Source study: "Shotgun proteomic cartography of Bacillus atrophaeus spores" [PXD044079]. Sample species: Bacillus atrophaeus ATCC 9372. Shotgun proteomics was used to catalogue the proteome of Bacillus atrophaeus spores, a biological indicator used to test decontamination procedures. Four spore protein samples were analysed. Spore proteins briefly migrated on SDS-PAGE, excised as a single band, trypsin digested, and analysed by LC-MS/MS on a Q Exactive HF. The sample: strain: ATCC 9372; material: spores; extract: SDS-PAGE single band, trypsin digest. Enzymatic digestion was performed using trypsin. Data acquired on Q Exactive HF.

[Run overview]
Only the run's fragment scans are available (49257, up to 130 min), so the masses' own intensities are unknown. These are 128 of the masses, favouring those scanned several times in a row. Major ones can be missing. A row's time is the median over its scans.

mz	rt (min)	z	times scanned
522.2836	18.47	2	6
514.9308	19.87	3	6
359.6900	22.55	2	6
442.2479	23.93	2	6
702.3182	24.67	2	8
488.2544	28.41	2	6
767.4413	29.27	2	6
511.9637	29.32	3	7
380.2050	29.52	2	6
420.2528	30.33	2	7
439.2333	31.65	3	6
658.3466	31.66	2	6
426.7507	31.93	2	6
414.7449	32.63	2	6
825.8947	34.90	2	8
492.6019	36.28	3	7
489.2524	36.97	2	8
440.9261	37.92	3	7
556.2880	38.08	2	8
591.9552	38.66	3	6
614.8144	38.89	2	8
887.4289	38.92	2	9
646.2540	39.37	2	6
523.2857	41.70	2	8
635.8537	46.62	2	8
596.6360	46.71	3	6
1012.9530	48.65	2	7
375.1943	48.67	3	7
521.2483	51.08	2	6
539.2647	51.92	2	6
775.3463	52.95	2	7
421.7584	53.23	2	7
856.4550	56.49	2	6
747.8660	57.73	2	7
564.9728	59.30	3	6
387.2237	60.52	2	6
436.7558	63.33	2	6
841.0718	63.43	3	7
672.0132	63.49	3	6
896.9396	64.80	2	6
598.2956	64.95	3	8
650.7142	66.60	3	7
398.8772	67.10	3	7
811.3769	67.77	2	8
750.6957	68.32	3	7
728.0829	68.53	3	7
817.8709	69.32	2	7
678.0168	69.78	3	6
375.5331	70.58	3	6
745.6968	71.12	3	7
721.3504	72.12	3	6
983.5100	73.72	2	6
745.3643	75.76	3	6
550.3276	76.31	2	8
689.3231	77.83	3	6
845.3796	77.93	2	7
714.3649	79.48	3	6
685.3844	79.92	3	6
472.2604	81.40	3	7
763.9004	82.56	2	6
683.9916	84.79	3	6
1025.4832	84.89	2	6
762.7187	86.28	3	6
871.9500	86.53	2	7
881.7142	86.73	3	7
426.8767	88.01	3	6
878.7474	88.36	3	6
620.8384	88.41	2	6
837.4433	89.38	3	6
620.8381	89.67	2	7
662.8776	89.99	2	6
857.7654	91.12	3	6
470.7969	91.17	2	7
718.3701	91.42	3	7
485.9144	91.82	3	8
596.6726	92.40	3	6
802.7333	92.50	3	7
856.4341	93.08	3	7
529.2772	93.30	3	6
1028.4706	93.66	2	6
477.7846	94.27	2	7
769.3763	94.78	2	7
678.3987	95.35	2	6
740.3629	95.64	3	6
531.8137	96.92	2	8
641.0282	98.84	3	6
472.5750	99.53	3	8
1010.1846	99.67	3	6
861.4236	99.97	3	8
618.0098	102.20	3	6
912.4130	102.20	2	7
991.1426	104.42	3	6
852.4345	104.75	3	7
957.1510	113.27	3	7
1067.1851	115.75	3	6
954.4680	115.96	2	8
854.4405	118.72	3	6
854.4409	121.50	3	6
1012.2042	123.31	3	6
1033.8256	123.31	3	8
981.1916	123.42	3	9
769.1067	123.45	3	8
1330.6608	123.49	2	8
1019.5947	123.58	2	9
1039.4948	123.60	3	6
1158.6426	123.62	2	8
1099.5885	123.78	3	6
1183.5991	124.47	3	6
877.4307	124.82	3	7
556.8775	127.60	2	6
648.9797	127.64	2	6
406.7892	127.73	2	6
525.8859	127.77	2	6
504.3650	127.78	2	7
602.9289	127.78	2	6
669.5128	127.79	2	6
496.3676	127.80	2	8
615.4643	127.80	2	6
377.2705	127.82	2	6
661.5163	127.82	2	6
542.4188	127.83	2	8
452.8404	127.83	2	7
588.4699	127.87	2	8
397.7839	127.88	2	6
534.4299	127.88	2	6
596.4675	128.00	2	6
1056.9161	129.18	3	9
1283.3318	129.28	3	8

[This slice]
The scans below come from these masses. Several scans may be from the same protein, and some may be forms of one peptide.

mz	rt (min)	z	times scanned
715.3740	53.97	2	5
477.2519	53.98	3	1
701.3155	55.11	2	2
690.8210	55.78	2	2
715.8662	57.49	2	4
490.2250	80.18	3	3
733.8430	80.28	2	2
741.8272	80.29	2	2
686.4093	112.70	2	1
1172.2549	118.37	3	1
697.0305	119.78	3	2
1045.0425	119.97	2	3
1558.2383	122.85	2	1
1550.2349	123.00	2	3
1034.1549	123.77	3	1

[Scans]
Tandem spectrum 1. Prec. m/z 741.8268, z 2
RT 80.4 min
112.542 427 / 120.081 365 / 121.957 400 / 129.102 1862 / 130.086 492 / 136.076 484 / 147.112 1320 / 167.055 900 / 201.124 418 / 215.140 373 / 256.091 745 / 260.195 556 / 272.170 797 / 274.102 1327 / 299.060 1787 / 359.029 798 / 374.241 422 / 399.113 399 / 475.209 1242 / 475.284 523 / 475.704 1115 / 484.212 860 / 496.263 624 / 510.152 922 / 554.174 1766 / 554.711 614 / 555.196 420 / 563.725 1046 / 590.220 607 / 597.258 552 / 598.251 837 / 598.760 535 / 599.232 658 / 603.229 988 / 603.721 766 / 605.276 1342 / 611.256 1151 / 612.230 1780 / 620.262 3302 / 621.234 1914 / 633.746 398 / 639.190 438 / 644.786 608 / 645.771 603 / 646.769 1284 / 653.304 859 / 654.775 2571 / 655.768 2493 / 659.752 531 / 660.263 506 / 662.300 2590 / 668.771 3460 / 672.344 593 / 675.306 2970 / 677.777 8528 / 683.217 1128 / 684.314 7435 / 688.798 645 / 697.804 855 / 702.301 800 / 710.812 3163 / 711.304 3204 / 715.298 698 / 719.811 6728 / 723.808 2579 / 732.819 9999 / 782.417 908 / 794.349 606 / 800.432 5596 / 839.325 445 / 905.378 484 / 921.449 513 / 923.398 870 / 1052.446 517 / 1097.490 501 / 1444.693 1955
Peaks accounted for:
| m/z | ion |
|---|---|
| 129.102 | y1-H2O |
| 130.086 | y1-NH3 |
| 147.112 | y1 |
| 256.091 | b3-H2O |
| 260.195 | y2 |
| 274.102 | b3 |
| 374.241 | y3 |
| 475.284 | y4 |
| 554.174 | b5 |
| 605.276 | y10^2+ |
| 675.306 | y12-H2O^2+ |
| 683.217 | b6 |
| 684.314 | y12^2+ |
| 732.819 | parent-H2O^2+ |
| 782.417 | y7-H2O |
| 800.432 | y7 |
Putative peptide: DGTLEEPPMTNLK plus a calcium ion in place of two protons (+37.947 Da), site not determined (90%)
From: Spore peptidoglycan hydrolase (BATR1942_18690, A0ABN3ZFU9)

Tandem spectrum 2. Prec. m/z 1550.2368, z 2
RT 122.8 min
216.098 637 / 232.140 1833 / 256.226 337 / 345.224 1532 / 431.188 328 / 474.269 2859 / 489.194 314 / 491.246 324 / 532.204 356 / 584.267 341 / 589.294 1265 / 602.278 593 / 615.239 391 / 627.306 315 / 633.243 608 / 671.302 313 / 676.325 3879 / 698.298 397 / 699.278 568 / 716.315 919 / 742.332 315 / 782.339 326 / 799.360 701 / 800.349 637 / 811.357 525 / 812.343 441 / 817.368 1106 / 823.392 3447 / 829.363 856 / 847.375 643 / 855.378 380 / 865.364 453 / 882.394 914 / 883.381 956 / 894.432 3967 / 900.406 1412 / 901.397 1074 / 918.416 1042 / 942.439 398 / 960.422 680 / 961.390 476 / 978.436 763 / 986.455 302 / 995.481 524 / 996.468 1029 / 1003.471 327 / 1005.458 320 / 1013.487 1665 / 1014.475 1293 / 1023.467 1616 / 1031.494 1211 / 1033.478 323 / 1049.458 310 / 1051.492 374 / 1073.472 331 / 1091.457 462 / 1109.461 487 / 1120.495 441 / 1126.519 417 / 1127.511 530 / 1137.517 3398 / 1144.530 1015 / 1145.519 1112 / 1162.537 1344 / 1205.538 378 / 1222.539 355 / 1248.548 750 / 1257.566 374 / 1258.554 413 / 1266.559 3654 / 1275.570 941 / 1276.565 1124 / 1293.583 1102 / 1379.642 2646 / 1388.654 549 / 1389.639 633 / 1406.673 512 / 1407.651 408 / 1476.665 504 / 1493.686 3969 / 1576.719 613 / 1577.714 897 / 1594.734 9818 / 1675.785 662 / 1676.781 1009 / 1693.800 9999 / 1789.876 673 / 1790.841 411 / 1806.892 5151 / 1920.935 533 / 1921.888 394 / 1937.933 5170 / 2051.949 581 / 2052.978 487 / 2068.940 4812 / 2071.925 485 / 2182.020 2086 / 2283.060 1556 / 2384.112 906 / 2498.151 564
Peaks accounted for:
| m/z | ion |
|---|---|
| 216.098 | int SQ |
| 232.140 | y2 |
| 345.224 | y3 |
| 431.188 | int SQNT |
| 474.269 | y4 |
| 584.267 | b6-H2O |
| 589.294 | y5 |
| 602.278 | b6 |
| 676.325 | y6 |
| 716.315 | b7 |
| 799.360 | b8-H2O |
| 800.349 | b8-NH3 |
| 817.368 | b8 |
| 823.392 | y7 |
| 894.432 | y8 |
| 900.406 | b9-H2O |
| 901.397 | b9-NH3 |
| 918.416 | b9 |
| 1005.458 | y9-H2O |
| 1013.487 | b10-H2O |
| 1014.475 | b10-NH3 |
| 1023.467 | y9 |
| 1031.494 | b10 |
| 1120.495 | y10-NH3 |
| 1137.517 | y10 |
| 1144.530 | b11-H2O |
| 1145.519 | b11-NH3 |
| 1162.537 | b11 |
| 1248.548 | y11-H2O |
| 1266.559 | y11 |
| 1275.570 | b12-H2O |
| 1276.565 | b12-NH3 |
| 1293.583 | b12 |
| 1379.642 | y12 |
| 1388.654 | b13-H2O |
| 1389.639 | b13-NH3 |
| 1406.673 | b13 |
| 1476.665 | y13-NH3 |
| 1493.686 | y13 |
| 1576.719 | y14-H2O |
| 1577.714 | y14-NH3 |
| 1594.734 | y14 |
| 1675.785 | y15-H2O |
| 1676.781 | y15-NH3 |
| 1693.800 | y15 |
| 1789.876 | y16-NH3 |
| 1806.892 | y16 |
| 1937.933 | y17 |
| 2051.949 | y18-NH3 |
Putative peptide: AISDSQNTTLMMIVTNLENEAFSDELGR (99%)
From: Spore peptidoglycan hydrolase (BATR1942_18690, A0ABN3ZFU9)

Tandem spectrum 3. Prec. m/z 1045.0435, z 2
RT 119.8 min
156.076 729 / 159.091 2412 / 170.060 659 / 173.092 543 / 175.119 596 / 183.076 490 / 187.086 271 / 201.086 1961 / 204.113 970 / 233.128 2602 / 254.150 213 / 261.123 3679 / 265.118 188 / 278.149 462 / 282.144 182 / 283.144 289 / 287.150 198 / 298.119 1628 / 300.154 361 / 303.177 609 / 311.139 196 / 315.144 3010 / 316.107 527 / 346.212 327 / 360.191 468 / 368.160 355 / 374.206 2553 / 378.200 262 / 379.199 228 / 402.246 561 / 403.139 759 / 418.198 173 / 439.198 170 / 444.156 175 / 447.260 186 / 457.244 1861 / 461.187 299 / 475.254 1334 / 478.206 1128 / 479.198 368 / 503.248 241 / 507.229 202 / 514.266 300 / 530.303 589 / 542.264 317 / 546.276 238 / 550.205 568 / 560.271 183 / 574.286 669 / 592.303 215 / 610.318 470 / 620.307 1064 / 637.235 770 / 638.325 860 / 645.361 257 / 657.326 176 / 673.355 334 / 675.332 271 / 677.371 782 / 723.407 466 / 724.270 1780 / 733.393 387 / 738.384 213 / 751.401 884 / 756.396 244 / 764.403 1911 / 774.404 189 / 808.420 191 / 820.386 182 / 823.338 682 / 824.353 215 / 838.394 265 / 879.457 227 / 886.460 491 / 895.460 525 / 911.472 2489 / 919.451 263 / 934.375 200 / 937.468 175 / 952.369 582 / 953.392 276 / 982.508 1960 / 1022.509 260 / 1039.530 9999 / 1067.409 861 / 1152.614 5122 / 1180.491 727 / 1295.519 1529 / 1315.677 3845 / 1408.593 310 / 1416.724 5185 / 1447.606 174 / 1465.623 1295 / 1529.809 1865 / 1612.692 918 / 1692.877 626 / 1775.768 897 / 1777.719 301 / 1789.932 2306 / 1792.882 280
Peaks accounted for:
| m/z | ion |
|---|---|
| 173.092 | a2 |
| 175.119 | y1 |
| 183.076 | b2-H2O |
| 201.086 | b2 |
| 233.128 | int PY-CO |
| 261.123 | int PY |
| 265.118 | int TY |
| 282.144 | b3-H2O |
| 300.154 | b3 |
| 303.177 | y2 |
| 360.191 | int VPY |
| 374.206 | int PYL |
| 378.200 | int YLT |
| 379.199 | b4-H2O |
| 402.246 | y3 |
| 475.254 | int PYLT |
| 530.303 | y4 |
| 542.264 | b5-H2O |
| 560.271 | b5 |
| 645.361 | a6 |
| 673.355 | b6 |
| 677.371 | y5 |
| 751.401 | int PYLTYL |
| 756.396 | b7-H2O |
| 764.403 | y6 |
| 774.404 | b7 |
| 886.460 | y15-H2O^2+ |
| 895.460 | y15^2+ |
| 911.472 | y7 |
| 919.451 | b8-H2O |
| 937.468 | b8 |
| 982.508 | y8 |
| 1022.509 | y9-NH3 |
| 1039.530 | y9 |
| 1152.614 | y10 |
| 1315.677 | y11 |
| 1416.724 | y12 |
| 1529.809 | y13 |
| 1692.877 | y14 |
| 1789.932 | y15 |
Putative peptide: EAVPYLTYLGAFSFQVQR (99%)
From: Spore peptidoglycan hydrolase (BATR1942_18690, A0ABN3ZFU9)
Likely also present: WQYFGIDLDEVSSFSC[+57.0215]H, 2+, precursor 1045.45. Ions: y1 156.076, b2 315.144, y2 316.107, y3 403.139, b3 478.206, y4 550.205, y5 637.235, y6 724.270, y7 823.338, y9 1067.409, y10 1180.491, y11 1295.519, y13 1465.623, y14 1612.692

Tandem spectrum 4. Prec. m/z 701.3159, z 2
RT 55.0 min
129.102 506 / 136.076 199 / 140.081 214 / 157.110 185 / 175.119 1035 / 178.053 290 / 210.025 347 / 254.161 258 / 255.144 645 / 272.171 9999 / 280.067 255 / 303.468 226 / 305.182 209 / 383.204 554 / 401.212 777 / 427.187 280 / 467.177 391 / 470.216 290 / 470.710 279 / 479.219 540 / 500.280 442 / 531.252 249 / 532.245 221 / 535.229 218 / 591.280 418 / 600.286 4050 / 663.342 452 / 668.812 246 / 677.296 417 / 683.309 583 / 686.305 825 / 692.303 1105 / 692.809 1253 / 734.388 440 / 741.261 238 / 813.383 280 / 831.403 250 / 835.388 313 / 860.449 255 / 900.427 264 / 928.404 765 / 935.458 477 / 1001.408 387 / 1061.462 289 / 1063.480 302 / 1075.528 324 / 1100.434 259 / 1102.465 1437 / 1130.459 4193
Peaks accounted for:
| m/z | ion |
|---|---|
| 136.076 | Y immonium |
| 157.110 | y1-H2O |
| 175.119 | y1 |
| 254.161 | y2-H2O |
| 255.144 | y2-NH3 |
| 272.171 | y2 |
| 383.204 | y3-H2O |
| 401.212 | y3 |
| 467.177 | b4 |
| 500.280 | y4 |
| 663.342 | y5 |
| 692.303 | parent-H2O^2+ |
| 692.809 | parent-NH3^2+ |
| 734.388 | y6 |
| 831.403 | y7-NH3 |
| 935.458 | y8 |
| 1001.408 | b9 |
| 1102.465 | a10 |
| 1130.459 | b10 |
Putative peptide: SDIESNAYVEPR and a sodium ion in place of a proton (+21.982 Da), position not fixed by the fragments (90%)
From: Spore peptidoglycan hydrolase (BATR1942_18690, A0ABN3ZFU9)

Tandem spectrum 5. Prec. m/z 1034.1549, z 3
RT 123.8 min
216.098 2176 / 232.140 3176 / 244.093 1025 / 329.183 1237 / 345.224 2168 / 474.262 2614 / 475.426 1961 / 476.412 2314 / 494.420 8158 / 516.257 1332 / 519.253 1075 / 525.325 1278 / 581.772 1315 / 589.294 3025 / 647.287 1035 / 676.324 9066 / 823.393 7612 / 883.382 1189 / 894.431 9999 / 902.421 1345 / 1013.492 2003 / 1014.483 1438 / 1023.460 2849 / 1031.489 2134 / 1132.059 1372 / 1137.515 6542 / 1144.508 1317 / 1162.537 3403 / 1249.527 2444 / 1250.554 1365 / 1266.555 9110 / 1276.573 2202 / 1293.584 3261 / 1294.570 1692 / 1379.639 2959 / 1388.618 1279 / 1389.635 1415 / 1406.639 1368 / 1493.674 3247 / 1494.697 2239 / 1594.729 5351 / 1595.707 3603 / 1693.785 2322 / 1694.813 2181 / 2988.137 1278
Peaks accounted for:
| m/z | ion |
|---|---|
| 216.098 | int SQ |
| 232.140 | y2 |
| 244.093 | int EN |
| 329.183 | int TNL |
| 345.224 | y3 |
| 474.262 | y4 |
| 589.294 | y5 |
| 676.324 | y6 |
| 823.393 | y7 |
| 894.431 | y8 |
| 1013.492 | b10-H2O |
| 1014.483 | b10-NH3 |
| 1023.460 | y9 |
| 1031.489 | b10 |
| 1137.515 | y10 |
| 1162.537 | b11 |
| 1249.527 | y11-NH3 |
| 1266.555 | y11 |
| 1293.584 | b12 |
| 1379.639 | y12 |
| 1389.635 | b13-NH3 |
| 1493.674 | y13 |
| 1594.729 | y14 |
| 1693.785 | y15 |
Putative peptide: AISDSQNTTLMMIVTNLENEAFSDELGR as its M+1 isotope (80%)
From: Spore peptidoglycan hydrolase (BATR1942_18690, A0ABN3ZFU9), if the peptide is right

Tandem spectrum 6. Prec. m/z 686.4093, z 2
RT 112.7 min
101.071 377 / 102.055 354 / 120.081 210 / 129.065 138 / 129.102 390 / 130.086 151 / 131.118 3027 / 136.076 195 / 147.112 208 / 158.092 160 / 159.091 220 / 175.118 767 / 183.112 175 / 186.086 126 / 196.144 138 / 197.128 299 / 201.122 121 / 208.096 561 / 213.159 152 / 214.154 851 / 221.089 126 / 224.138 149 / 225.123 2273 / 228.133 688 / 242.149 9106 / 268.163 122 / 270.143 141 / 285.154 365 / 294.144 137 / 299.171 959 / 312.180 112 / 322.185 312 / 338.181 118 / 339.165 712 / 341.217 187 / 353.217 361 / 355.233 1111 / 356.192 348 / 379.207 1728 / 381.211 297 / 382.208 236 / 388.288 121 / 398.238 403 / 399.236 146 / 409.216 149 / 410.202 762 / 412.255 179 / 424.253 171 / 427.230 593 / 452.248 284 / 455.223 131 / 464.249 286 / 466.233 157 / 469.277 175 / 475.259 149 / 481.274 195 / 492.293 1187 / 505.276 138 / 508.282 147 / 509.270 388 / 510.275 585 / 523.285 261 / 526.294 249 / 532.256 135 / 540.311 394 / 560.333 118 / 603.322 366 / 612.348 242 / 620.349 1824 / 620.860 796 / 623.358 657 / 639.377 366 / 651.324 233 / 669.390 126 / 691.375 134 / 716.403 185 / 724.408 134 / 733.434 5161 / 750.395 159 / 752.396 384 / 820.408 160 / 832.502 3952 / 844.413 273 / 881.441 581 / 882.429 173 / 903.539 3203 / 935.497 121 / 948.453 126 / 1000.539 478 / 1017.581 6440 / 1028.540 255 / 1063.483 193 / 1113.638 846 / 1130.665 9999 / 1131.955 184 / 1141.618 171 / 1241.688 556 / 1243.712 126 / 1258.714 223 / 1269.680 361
Peaks accounted for:
| m/z | ion |
|---|---|
| 101.071 | Q immonium |
| 120.081 | F immonium |
| 158.092 | y1-NH3 |
| 175.118 | y1 |
| 186.086 | int NA |
| 213.159 | int VL |
| 214.154 | a2 |
| 224.138 | b2-H2O |
| 225.123 | b2-NH3 |
| 228.133 | int LN |
| 242.149 | b2 |
| 285.154 | int NAV |
| 299.171 | int LNA |
| 322.185 | y2 |
| 341.217 | int VLQ |
| 355.233 | b3 |
| 356.192 | int QLN |
| 379.207 | y3 |
| 398.238 | int LNAV |
| 412.255 | int AVLQ |
| 427.230 | int QLNA |
| 452.248 | b4-NH3 |
| 469.277 | b4 |
| 492.293 | y4 |
| 523.285 | b5-NH3 |
| 540.311 | b5 |
| 603.322 | y5-NH3 |
| 620.349 | y5 |
| 639.377 | b6 |
| 716.403 | y6-NH3 |
| 733.434 | y6 |
| 832.502 | y7 |
| 903.539 | y8 |
| 1017.581 | y9 |
| 1113.638 | y10-NH3 |
| 1130.665 | y10 |
| 1241.688 | y11-NH3 |
| 1258.714 | y11 |
Putative peptide: IQLNAVLQIGFR (99%)
From: Spore peptidoglycan hydrolase (BATR1942_18690, A0ABN3ZFU9)

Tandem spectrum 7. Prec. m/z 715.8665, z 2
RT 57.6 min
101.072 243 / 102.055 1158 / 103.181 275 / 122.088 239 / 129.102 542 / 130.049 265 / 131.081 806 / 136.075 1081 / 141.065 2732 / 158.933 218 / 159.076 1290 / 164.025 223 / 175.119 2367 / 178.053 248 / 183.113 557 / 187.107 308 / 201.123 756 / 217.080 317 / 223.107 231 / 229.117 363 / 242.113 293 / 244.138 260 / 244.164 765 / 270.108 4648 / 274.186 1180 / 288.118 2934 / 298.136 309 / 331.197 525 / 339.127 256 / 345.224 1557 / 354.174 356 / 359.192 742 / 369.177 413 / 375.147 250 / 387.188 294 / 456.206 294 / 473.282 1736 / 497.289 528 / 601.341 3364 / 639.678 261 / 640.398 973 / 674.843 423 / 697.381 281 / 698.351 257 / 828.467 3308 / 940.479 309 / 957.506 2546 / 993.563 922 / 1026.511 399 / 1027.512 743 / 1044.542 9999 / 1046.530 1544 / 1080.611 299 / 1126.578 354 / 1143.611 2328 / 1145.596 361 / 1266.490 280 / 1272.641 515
Peaks accounted for:
| m/z | ion |
|---|---|
| 101.072 | Q immonium |
| 102.055 | E immonium |
| 131.081 | a2 |
| 141.065 | b2-H2O |
| 159.076 | b2 |
| 175.119 | y1 |
| 187.107 | int VS |
| 201.123 | int Q[+0.9840]V-CO |
| 217.080 | int SE |
| 229.117 | int Q[+0.9840]V |
| 270.108 | b3-H2O |
| 274.186 | y2 |
| 288.118 | b3 |
| 345.224 | y3 |
| 359.192 | a4 |
| 369.177 | b4-H2O |
| 387.188 | b4 |
| 456.206 | b5-H2O |
| 473.282 | y4 |
| 601.341 | y5 |
| 828.467 | y7 |
| 940.479 | y8-NH3 |
| 957.506 | y8 |
| 1027.512 | y9-NH3 |
| 1044.542 | y9 |
| 1126.578 | y10-NH3 |
| 1143.611 | y10 |
| 1272.641 | y11 |
Putative peptide: GTQ[+0.9840]VSENLQQAVR (99%)
From: Spore peptidoglycan hydrolase (BATR1942_18690, A0ABN3ZFU9)

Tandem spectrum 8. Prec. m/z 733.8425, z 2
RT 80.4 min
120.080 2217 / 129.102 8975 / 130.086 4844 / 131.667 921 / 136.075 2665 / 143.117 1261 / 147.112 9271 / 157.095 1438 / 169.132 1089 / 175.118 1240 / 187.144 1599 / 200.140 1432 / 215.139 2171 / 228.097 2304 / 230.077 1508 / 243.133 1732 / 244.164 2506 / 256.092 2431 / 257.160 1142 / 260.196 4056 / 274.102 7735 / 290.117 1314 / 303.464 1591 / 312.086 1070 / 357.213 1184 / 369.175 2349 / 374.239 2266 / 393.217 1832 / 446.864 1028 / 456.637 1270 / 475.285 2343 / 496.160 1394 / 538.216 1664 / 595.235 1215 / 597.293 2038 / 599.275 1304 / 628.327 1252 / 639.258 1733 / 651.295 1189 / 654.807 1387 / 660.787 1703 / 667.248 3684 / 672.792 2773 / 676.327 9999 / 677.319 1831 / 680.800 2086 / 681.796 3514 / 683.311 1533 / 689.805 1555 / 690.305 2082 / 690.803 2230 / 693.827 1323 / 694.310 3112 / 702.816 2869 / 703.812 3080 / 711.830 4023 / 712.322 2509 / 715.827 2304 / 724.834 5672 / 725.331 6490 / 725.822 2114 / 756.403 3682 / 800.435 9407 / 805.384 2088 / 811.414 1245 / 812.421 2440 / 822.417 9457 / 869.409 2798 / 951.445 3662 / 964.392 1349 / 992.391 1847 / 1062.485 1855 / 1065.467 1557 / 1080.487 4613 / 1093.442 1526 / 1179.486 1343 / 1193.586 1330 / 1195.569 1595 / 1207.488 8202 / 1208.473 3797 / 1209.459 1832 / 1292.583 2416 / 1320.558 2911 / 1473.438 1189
Against scan 1, this peptide measures about 15.97 Da lighter. The peaks in common include that scan's b3, y1, y2, y3, y4 and y7. Shifted by that mass, divided by the ion's charge: that scan's b6 to 667.248, y10^2+ to 597.293, y12^2+ to 676.327.
Peaks accounted for:
| m/z | ion |
|---|---|
| 129.102 | y1-H2O |
| 130.086 | y1-NH3 |
| 147.112 | y1 |
| 187.144 | int TL-CO |
| 215.139 | int TL |
| 243.133 | int LE |
| 256.092 | b3-H2O |
| 260.196 | y2 |
| 274.102 | b3 |
| 357.213 | y3-NH3 |
| 369.175 | b4-H2O |
| 374.239 | y3 |
| 475.285 | y4 |
| 597.293 | y10^2+ |
| 639.258 | a6 |
| 667.248 | b6 |
| 676.327 | y12^2+ |
| 724.834 | parent-H2O^2+ |
| 725.331 | parent-NH3^2+ |
| 800.435 | y7 |
| 951.445 | y8 |
| 992.391 | b9 |
| 1062.485 | y9-H2O |
| 1080.487 | y9 |
| 1093.442 | b10 |
| 1179.486 | a11 |
| 1193.586 | y10 |
| 1207.488 | b11 |
| 1320.558 | b12 |
Putative peptide: DGTLEEPPMTNLK plus a sodium ion in place of a proton (+21.982 Da), site not determined (90%)
From: Spore peptidoglycan hydrolase (BATR1942_18690, A0ABN3ZFU9)

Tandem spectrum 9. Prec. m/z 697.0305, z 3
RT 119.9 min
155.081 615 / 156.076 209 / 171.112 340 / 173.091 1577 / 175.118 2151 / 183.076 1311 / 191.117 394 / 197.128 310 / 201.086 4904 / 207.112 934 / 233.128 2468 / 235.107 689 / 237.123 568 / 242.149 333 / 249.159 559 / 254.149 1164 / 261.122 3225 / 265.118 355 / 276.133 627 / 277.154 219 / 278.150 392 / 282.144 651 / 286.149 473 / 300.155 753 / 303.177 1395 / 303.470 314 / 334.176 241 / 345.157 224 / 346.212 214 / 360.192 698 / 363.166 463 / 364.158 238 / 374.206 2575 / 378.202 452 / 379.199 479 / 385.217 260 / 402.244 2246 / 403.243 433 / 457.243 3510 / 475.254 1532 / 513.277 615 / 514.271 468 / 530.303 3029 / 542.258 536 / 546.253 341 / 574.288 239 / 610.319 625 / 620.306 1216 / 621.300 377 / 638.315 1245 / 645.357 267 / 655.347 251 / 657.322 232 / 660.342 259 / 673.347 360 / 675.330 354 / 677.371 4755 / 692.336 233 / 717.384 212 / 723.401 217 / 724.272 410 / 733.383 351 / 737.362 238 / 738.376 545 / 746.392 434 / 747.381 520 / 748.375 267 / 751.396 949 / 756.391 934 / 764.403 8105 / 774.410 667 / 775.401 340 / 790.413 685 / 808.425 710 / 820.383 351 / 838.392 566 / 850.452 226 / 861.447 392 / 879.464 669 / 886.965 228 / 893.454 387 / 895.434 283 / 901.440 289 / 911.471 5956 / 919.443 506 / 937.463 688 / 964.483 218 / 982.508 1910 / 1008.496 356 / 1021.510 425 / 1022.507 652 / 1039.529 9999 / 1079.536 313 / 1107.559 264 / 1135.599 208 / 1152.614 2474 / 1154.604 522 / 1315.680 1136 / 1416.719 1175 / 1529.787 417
The same neutral mass as scan 3, at another charge and at about the same time. Shared peaks include scan 3's y5, y6, y7, y8, y9, y10, y11 and y12.
Peaks accounted for:
| m/z | ion |
|---|---|
| 171.112 | int AV |
| 173.091 | a2 |
| 175.118 | y1 |
| 183.076 | b2-H2O |
| 197.128 | int VP |
| 201.086 | b2 |
| 207.112 | int FS-CO |
| 233.128 | int PY-CO |
| 235.107 | int FS |
| 237.123 | int TY-CO |
| 242.149 | int LGA |
| 249.159 | int YL-CO |
| 261.122 | int PY |
| 265.118 | int TY |
| 276.133 | int FQ |
| 277.154 | int YL |
| 282.144 | b3-H2O |
| 286.149 | y2-NH3 |
| 300.155 | b3 |
| 303.177 | y2 |
| 334.176 | int YLG |
| 345.157 | int SFQ-H2O |
| 360.192 | int VPY |
| 363.166 | int SFQ |
| 374.206 | int PYL |
| 378.202 | int YLT |
| 379.199 | b4-H2O |
| 385.217 | y3-NH3 |
| 402.244 | y3 |
| 475.254 | int PYLT |
| 513.277 | y4-NH3 |
| 530.303 | y4 |
| 542.258 | b5-H2O |
| 638.315 | int PYLTY |
| 645.357 | a6 |
| 655.347 | b6-H2O |
| 660.342 | y5-NH3 |
| 673.347 | b6 |
| 677.371 | y5 |
| 746.392 | y6-H2O |
| 747.381 | y6-NH3 |
| 751.396 | int PYLTYL |
| 756.391 | b7-H2O |
| 764.403 | y6 |
| 893.454 | y7-H2O |
| 911.471 | y7 |
| 937.463 | b8 |
| 982.508 | y8 |
| 1021.510 | y9-H2O |
| 1022.507 | y9-NH3 |
| 1039.529 | y9 |
| 1107.559 | b10 |
| 1152.614 | y10 |
| 1315.680 | y11 |
| 1416.719 | y12 |
Putative peptide: EAVPYLTYLGAFSFQVQR (99%)
From: Spore peptidoglycan hydrolase (BATR1942_18690, A0ABN3ZFU9)

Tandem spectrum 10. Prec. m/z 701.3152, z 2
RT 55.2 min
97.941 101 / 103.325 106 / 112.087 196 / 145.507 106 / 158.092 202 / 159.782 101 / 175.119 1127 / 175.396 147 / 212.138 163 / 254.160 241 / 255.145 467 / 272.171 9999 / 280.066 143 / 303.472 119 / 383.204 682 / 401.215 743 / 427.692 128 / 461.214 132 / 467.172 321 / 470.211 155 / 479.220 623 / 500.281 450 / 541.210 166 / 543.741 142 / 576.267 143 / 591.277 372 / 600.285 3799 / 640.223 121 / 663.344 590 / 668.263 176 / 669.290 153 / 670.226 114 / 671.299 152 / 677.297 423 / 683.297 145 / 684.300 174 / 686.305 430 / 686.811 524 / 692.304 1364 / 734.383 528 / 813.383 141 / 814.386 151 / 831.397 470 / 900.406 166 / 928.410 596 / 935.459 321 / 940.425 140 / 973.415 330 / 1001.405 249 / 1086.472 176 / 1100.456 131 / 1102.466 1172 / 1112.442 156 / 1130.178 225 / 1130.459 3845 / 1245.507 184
Same precursor as scan 4 and at about the same time. A modification may sit on another residue here, which would move the fragments between the two sites. Shared peaks include that scan's b10, y1, y2, y3, y4, y5, y6 and y8.
Peaks accounted for:
| m/z | ion |
|---|---|
| 112.087 | R-NH3 immonium |
| 158.092 | y1-NH3 |
| 175.119 | y1 |
| 254.160 | y2-H2O |
| 255.145 | y2-NH3 |
| 272.171 | y2 |
| 383.204 | y3-H2O |
| 401.215 | y3 |
| 467.172 | b4 |
| 500.281 | y4 |
| 543.741 | y9^2+ |
| 591.277 | y10-H2O^2+ |
| 600.285 | y10^2+ |
| 663.344 | y5 |
| 692.304 | parent-H2O^2+ |
| 734.383 | y6 |
| 831.397 | y7-NH3 |
| 935.459 | y8 |
| 973.415 | a9 |
| 1001.405 | b9 |
| 1086.472 | y9 |
| 1102.466 | a10 |
| 1112.442 | b10-H2O |
| 1130.459 | b10 |
Putative peptide: SDIESNAYVEPR with a sodium ion in place of a proton (+21.982 Da); the site is not settled (90%)
From: Spore peptidoglycan hydrolase (BATR1942_18690, A0ABN3ZFU9)

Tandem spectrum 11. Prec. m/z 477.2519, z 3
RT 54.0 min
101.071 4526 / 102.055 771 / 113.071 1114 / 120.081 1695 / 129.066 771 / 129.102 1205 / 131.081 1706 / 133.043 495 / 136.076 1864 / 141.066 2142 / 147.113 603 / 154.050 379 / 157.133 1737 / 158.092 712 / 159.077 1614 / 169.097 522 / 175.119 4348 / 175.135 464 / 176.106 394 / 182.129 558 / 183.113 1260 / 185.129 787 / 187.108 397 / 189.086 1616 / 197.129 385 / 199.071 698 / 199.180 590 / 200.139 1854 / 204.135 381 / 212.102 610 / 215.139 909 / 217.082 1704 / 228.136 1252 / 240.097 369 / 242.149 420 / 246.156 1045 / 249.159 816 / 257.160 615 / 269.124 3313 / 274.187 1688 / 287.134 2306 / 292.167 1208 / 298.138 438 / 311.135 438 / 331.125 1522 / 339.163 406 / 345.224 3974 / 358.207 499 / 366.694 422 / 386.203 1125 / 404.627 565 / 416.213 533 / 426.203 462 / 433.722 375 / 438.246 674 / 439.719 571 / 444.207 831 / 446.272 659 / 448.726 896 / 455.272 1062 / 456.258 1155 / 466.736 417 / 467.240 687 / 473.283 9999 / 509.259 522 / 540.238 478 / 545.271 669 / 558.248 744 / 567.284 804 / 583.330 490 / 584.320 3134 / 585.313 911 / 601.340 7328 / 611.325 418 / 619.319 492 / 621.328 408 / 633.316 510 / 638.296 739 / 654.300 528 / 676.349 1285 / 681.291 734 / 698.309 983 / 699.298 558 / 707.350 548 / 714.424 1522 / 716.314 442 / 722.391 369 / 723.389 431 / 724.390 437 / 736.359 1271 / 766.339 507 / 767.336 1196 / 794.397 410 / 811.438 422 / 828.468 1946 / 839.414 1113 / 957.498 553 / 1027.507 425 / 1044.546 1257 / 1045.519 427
Compared with scan 7, the neutral mass is about 0.98 Da lighter. The peaks in common include scan 7's b2, y1, y2, y3, y4, y5, y7 and y9. Moved by the same mass: that scan's b3 to 287.134, b4 to 386.203.
Peaks accounted for:
| m/z | ion |
|---|---|
| 101.071 | Q immonium |
| 102.055 | E immonium |
| 131.081 | a2 |
| 141.066 | b2-H2O |
| 158.092 | y1-NH3 |
| 159.077 | b2 |
| 169.097 | int VS-H2O |
| 175.119 | y1 |
| 187.108 | int VS |
| 189.086 | int SE-CO |
| 199.071 | int SE-H2O |
| 200.139 | int QV-CO |
| 217.082 | int SE |
| 228.136 | int QV |
| 242.149 | int LQ |
| 257.160 | y2-NH3 |
| 269.124 | b3-H2O |
| 274.187 | y2 |
| 287.134 | b3 |
| 331.125 | int SEN |
| 345.224 | y3 |
| 358.207 | a4 |
| 386.203 | b4 |
| 416.213 | int TQVS |
| 444.207 | int QVSE |
| 455.272 | y4-H2O |
| 456.258 | y4-NH3 |
| 473.283 | y4 |
| 584.320 | y5-NH3 |
| 601.340 | y5 |
| 698.309 | b7-H2O |
| 699.298 | b7-NH3 |
| 714.424 | y6 |
| 716.314 | b7 |
| 811.438 | y7-NH3 |
| 828.468 | y7 |
| 1027.507 | y9-NH3 |
| 1044.546 | y9 |
Putative peptide: GTQVSENLQQAVR (99%)
From: Spore peptidoglycan hydrolase (BATR1942_18690, A0ABN3ZFU9)

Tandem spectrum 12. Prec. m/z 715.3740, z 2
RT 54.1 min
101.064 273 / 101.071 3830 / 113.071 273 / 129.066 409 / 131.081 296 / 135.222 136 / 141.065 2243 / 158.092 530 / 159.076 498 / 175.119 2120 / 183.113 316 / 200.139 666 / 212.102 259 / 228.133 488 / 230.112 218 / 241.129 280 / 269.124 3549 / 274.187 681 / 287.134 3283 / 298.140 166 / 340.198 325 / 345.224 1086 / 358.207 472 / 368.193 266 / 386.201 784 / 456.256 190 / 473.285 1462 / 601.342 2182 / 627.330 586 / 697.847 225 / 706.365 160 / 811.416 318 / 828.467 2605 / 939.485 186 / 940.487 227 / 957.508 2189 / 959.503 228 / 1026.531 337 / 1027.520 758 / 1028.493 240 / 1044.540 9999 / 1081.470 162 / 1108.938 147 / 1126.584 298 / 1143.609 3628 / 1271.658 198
The same neutral mass as scan 11, at another charge and at about the same time. Recurring here: that scan's b4, y1, y2, y3, y4, y5, y7 and y9.
Peaks accounted for:
| m/z | ion |
|---|---|
| 101.071 | Q immonium |
| 131.081 | a2 |
| 141.065 | b2-H2O |
| 158.092 | y1-NH3 |
| 159.076 | b2 |
| 175.119 | y1 |
| 200.139 | int QV-CO |
| 212.102 | int TQ-H2O |
| 228.133 | int QV |
| 230.112 | int TQ |
| 269.124 | b3-H2O |
| 274.187 | y2 |
| 287.134 | b3 |
| 345.224 | y3 |
| 358.207 | a4 |
| 368.193 | b4-H2O |
| 386.201 | b4 |
| 456.256 | y4-NH3 |
| 473.285 | y4 |
| 601.342 | y5 |
| 627.330 | y11-H2O^2+ |
| 706.365 | parent-H2O^2+ |
| 828.467 | y7 |
| 940.487 | y8-NH3 |
| 957.508 | y8 |
| 1026.531 | y9-H2O |
| 1027.520 | y9-NH3 |
| 1044.540 | y9 |
| 1126.584 | y10-NH3 |
| 1143.609 | y10 |
| 1271.658 | y11 |
Putative peptide: GTQVSENLQQAVR (99%)
From: Spore peptidoglycan hydrolase (BATR1942_18690, A0ABN3ZFU9)

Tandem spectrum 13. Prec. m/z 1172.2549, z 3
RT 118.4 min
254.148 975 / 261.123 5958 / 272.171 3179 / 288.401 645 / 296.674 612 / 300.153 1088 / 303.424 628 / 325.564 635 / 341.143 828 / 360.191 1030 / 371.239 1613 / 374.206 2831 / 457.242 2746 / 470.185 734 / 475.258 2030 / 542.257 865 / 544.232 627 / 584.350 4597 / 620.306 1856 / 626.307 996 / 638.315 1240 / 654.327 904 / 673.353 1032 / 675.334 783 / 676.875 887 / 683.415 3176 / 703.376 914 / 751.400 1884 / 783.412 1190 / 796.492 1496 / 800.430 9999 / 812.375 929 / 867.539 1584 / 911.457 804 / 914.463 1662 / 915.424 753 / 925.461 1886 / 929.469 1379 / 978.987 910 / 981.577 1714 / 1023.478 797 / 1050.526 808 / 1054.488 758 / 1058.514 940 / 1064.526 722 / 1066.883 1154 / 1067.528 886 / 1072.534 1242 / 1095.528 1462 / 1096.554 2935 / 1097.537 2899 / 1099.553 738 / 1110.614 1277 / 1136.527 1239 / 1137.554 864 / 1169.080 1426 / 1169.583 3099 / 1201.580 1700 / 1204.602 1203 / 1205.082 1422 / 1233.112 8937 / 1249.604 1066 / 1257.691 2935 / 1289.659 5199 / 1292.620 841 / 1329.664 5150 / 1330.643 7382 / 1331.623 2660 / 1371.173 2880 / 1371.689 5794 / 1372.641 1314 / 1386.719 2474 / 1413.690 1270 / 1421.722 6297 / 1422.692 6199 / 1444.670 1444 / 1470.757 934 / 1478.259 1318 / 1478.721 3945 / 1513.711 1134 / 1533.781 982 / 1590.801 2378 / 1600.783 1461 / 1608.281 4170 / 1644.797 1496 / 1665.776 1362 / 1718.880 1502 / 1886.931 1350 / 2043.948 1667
Compared with scan 3, the neutral mass is about 1425.67 Da heavier. Shared peaks include scan 3's b3 and b6. Moved by the same mass, divided by the ion's charge: scan 3's y1 to 1600.783 (y14 here), y15^2+ to 1608.281 (y28^2+ here).
Peaks accounted for:
| m/z | ion |
|---|---|
| 300.153 | b3 |
| 360.191 | int VPY |
| 374.206 | int PYL |
| 542.257 | b5-H2O |
| 638.315 | int PYLTY |
| 654.327 | int PPMTNL |
| 673.353 | b6 |
| 703.376 | y6 |
| 751.400 | int PYLTYL |
| 783.412 | y7-NH3 |
| 800.430 | y7 |
| 911.457 | y8-H2O |
| 914.463 | y16^2+ |
| 929.469 | y8 |
| 1058.514 | y9 |
| 1072.534 | y28^3+ |
| 1095.528 | y19^2+ |
| 1169.080 | y20^2+ |
| 1169.583 | y20^2+ iso1 |
| 1204.602 | y21^2+ |
| 1233.112 | y22^2+ |
| 1289.659 | y23^2+ |
| 1329.664 | y12 |
| 1371.173 | y24^2+ |
| 1421.722 | y25^2+ |
| 1444.670 | y13 |
| 1478.259 | y26^2+ |
| 1600.783 | y14 |
| 1608.281 | y28^2+ |
Putative peptide: EAVPYLTYLGAFSFQVQRDGTLEEPPMTNLK (99%)
From: Spore peptidoglycan hydrolase (BATR1942_18690, A0ABN3ZFU9)
Likely also present: GQFGHVWIEFEPNEEGAGFEFENAIVGGVVPR, 3+, precursor 1173.23. Ions: y2 272.171, y3 371.239, y6 584.350, y7 683.415, b7 812.375, y9 867.539, b8 925.461, y10 981.577, y11 1110.614, b10 1201.580, y12 1257.691, y17 1718.880

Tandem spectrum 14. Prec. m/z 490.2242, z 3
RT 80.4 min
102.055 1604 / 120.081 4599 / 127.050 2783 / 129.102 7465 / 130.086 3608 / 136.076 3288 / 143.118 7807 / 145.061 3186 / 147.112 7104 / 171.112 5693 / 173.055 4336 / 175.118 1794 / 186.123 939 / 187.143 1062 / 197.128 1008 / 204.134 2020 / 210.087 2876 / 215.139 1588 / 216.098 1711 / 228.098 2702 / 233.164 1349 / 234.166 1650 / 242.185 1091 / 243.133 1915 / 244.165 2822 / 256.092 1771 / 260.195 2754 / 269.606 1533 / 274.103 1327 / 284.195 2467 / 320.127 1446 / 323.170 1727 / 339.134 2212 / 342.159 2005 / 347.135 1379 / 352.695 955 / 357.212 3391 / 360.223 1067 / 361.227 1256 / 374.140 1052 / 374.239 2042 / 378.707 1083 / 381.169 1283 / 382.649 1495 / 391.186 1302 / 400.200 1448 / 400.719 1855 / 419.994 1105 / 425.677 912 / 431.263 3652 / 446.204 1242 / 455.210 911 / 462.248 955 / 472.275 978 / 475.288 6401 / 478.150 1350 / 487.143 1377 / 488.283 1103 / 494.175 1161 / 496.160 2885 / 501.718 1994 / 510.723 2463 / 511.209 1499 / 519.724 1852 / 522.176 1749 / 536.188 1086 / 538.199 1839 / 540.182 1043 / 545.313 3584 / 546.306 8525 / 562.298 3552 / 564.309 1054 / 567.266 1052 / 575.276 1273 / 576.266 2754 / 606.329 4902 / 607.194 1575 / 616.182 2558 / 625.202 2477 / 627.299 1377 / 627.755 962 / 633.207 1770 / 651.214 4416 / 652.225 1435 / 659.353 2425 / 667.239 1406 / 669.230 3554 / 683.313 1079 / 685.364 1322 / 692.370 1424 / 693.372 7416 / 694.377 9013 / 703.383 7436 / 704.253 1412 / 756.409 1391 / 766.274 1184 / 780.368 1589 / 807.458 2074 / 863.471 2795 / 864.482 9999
Relative to scan 8, this peptide measures about 1.98 Da heavier. Recurring here: scan 8's b3, y1, y2, y3 and y4. Moved by the same mass: scan 8's b6 to 669.230.
Peaks accounted for:
| m/z | ion |
|---|---|
| 102.055 | E immonium |
| 129.102 | y1-H2O |
| 130.086 | y1-NH3 |
| 145.061 | a2 |
| 147.112 | y1 |
| 173.055 | b2 |
| 242.185 | y2-H2O |
| 256.092 | b3-H2O |
| 260.195 | y2 |
| 274.103 | b3 |
| 347.135 | int MTN |
| 357.212 | y3-NH3 |
| 374.239 | y3 |
| 400.719 | y7^2+ |
| 475.288 | y4 |
| 522.176 | b5-H2O |
| 540.182 | b5 |
| 606.329 | y5 |
| 651.214 | b6-H2O |
| 669.230 | b6 |
| 685.364 | y6-H2O |
| 703.383 | y6 |
| 766.274 | b7 |
Putative peptide: DGTLEEPPMTNLK, carrying an aluminium ion in place of three protons (+23.958 Da) at an undetermined site (90%)
From: Spore peptidoglycan hydrolase (BATR1942_18690, A0ABN3ZFU9)

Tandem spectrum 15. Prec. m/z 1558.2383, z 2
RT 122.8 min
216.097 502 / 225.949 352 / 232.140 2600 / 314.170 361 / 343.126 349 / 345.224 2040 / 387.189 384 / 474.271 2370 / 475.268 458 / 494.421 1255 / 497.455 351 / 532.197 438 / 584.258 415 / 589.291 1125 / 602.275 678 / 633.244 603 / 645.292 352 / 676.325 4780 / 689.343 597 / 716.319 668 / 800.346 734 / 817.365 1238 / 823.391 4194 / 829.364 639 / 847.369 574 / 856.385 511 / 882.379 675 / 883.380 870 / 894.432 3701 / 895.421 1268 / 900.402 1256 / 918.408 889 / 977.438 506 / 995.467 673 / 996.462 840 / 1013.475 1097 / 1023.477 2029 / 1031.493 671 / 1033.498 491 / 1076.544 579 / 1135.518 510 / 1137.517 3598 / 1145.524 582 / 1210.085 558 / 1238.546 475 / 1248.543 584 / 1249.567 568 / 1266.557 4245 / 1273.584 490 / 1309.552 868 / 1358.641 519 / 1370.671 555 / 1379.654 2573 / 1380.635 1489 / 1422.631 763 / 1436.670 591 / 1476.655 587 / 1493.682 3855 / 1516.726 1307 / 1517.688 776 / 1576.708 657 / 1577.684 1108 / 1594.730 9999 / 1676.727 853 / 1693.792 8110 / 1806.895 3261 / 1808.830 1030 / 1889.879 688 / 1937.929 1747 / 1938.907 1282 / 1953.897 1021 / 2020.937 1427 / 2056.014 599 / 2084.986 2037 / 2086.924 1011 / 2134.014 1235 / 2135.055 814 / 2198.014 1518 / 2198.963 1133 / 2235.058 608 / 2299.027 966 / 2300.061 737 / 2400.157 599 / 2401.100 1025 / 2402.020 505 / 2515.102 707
Compared with scan 2, the neutral mass is about 16.00 Da heavier. Recurring here: that scan's y10, y11, y12, y13, y14, y15, y16 and y17.
Peaks accounted for:
| m/z | ion |
|---|---|
| 216.097 | int SQ |
| 232.140 | y2 |
| 345.224 | y3 |
| 387.189 | b4 |
| 474.271 | y4 |
| 584.258 | b6-H2O |
| 589.291 | y5 |
| 602.275 | b6 |
| 676.325 | y6 |
| 716.319 | b7 |
| 800.346 | b8-NH3 |
| 817.365 | b8 |
| 823.391 | y7 |
| 894.432 | y8 |
| 895.421 | y16-NH3^2+ |
| 900.402 | b9-H2O |
| 918.408 | b9 |
| 1013.475 | b10-H2O |
| 1023.477 | y9 |
| 1031.493 | b10 |
| 1137.517 | y10 |
| 1248.543 | y11-H2O |
| 1266.557 | y11 |
| 1309.552 | b12 |
| 1379.654 | y12 |
| 1422.631 | y25^2+ |
| 1476.655 | y13-NH3 |
| 1493.682 | y13 |
| 1576.708 | y14-H2O |
| 1577.684 | y14-NH3 |
| 1594.730 | y14 |
| 1693.792 | y15 |
| 1806.895 | y16 |
| 1937.929 | y17 |
| 2084.986 | y18 |
| 2198.014 | y19 |
| 2400.157 | y21 |
Putative peptide: AISDSQNTTLM[+15.9949]MIVTNLENEAFSDELGR (70%); else AISDSQNTTLMM[+15.9949]IVTNLENEAFSDELGR (30%)
These differ only in where the modification sits.
From: Spore peptidoglycan hydrolase (BATR1942_18690, A0ABN3ZFU9)

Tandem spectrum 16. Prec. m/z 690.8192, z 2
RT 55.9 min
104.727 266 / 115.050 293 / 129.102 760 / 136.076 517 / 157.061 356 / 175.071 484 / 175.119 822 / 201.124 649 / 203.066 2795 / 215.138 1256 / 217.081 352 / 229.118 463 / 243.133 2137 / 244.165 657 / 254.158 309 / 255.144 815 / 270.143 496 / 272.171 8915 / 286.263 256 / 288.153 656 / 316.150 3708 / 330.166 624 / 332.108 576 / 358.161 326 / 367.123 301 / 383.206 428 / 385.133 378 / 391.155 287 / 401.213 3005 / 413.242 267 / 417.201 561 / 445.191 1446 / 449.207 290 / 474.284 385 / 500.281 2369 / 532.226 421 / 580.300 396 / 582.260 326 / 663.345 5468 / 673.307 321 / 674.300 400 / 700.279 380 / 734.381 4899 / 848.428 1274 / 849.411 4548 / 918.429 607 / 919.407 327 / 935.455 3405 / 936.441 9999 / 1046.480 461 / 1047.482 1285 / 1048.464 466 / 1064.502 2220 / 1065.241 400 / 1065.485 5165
Compared with scan 10, the neutral mass is about 20.99 Da lighter. Shared peaks include that scan's y1, y2, y3, y4, y5 and y6. Shifted by that mass: that scan's y9 to 1065.485.
Peaks accounted for:
| m/z | ion |
|---|---|
| 136.076 | Y immonium |
| 175.071 | a2 |
| 175.119 | y1 |
| 201.124 | int DI-CO |
| 203.066 | b2 |
| 215.138 | int IE-CO |
| 217.081 | int ES |
| 229.118 | int DI |
| 243.133 | int IE |
| 254.158 | y2-H2O |
| 255.144 | y2-NH3 |
| 272.171 | y2 |
| 288.153 | a3 |
| 316.150 | b3 |
| 330.166 | int IES |
| 332.108 | int ESN[+0.9840] |
| 358.161 | int DIE |
| 383.206 | y3-H2O |
| 401.213 | y3 |
| 417.201 | a4 |
| 445.191 | b4 |
| 500.281 | y4 |
| 532.226 | b5 |
| 663.345 | y5 |
| 700.279 | b7-H2O |
| 734.381 | y6 |
| 849.411 | y7 |
| 918.429 | y8-H2O |
| 919.407 | y8-NH3 |
| 936.441 | y8 |
| 1047.482 | y9-H2O |
| 1048.464 | y9-NH3 |
| 1065.485 | y9 |
Putative peptide: SDIESN[+0.9840]AYVEPR (99%)
From: Spore peptidoglycan hydrolase (BATR1942_18690, A0ABN3ZFU9)

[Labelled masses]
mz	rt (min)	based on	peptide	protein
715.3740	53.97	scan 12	GTQVSENLQQAVR	Spore peptidoglycan hydrolase (A0ABN3ZFU9)
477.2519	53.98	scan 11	GTQVSENLQQAVR	Spore peptidoglycan hydrolase (A0ABN3ZFU9)
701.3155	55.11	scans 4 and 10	SDIESNAYVEPR + a sodium ion in place of a proton (+21.982 Da) (site open)	Spore peptidoglycan hydrolase (A0ABN3ZFU9)
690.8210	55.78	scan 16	SDIESN[+0.9840]AYVEPR	Spore peptidoglycan hydrolase (A0ABN3ZFU9)
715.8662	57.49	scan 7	GTQ[+0.9840]VSENLQQAVR	Spore peptidoglycan hydrolase (A0ABN3ZFU9)
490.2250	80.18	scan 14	DGTLEEPPMTNLK, carrying an aluminium ion in place of three protons (+23.958 Da) at an undetermined site	Spore peptidoglycan hydrolase (A0ABN3ZFU9)
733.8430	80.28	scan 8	DGTLEEPPMTNLK + a sodium ion in place of a proton (+21.982 Da) (site open)	Spore peptidoglycan hydrolase (A0ABN3ZFU9)
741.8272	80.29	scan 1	DGTLEEPPMTNLK, carrying a calcium ion in place of two protons (+37.947 Da) at an undetermined site	Spore peptidoglycan hydrolase (A0ABN3ZFU9)
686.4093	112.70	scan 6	IQLNAVLQIGFR	Spore peptidoglycan hydrolase (A0ABN3ZFU9)
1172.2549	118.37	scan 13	EAVPYLTYLGAFSFQVQRDGTLEEPPMTNLK	Spore peptidoglycan hydrolase (A0ABN3ZFU9)
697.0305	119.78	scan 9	EAVPYLTYLGAFSFQVQR	Spore peptidoglycan hydrolase (A0ABN3ZFU9)
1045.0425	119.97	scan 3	EAVPYLTYLGAFSFQVQR	Spore peptidoglycan hydrolase (A0ABN3ZFU9)
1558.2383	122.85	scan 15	AISDSQNTTLM[+15.9949]MIVTNLENEAFSDELGR (site uncertain)	Spore peptidoglycan hydrolase (A0ABN3ZFU9)
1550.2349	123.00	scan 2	AISDSQNTTLMMIVTNLENEAFSDELGR	Spore peptidoglycan hydrolase (A0ABN3ZFU9)
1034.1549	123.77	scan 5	AISDSQNTTLMMIVTNLENEAFSDELGR as its M+1 isotope (uncertain)	Spore peptidoglycan hydrolase (A0ABN3ZFU9), if the peptide is right

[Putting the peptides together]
- Scans 1, 2, 3, 4, 6, 7, 8, 9, 10, 11, 12, 13, 14, 15 and 16: 7 peptides of Spore peptidoglycan hydrolase (BATR1942_18690, A0ABN3ZFU9). These scans cover residues 76-87 and 96-179 of its 426 residues. Scan 5 may belong here too.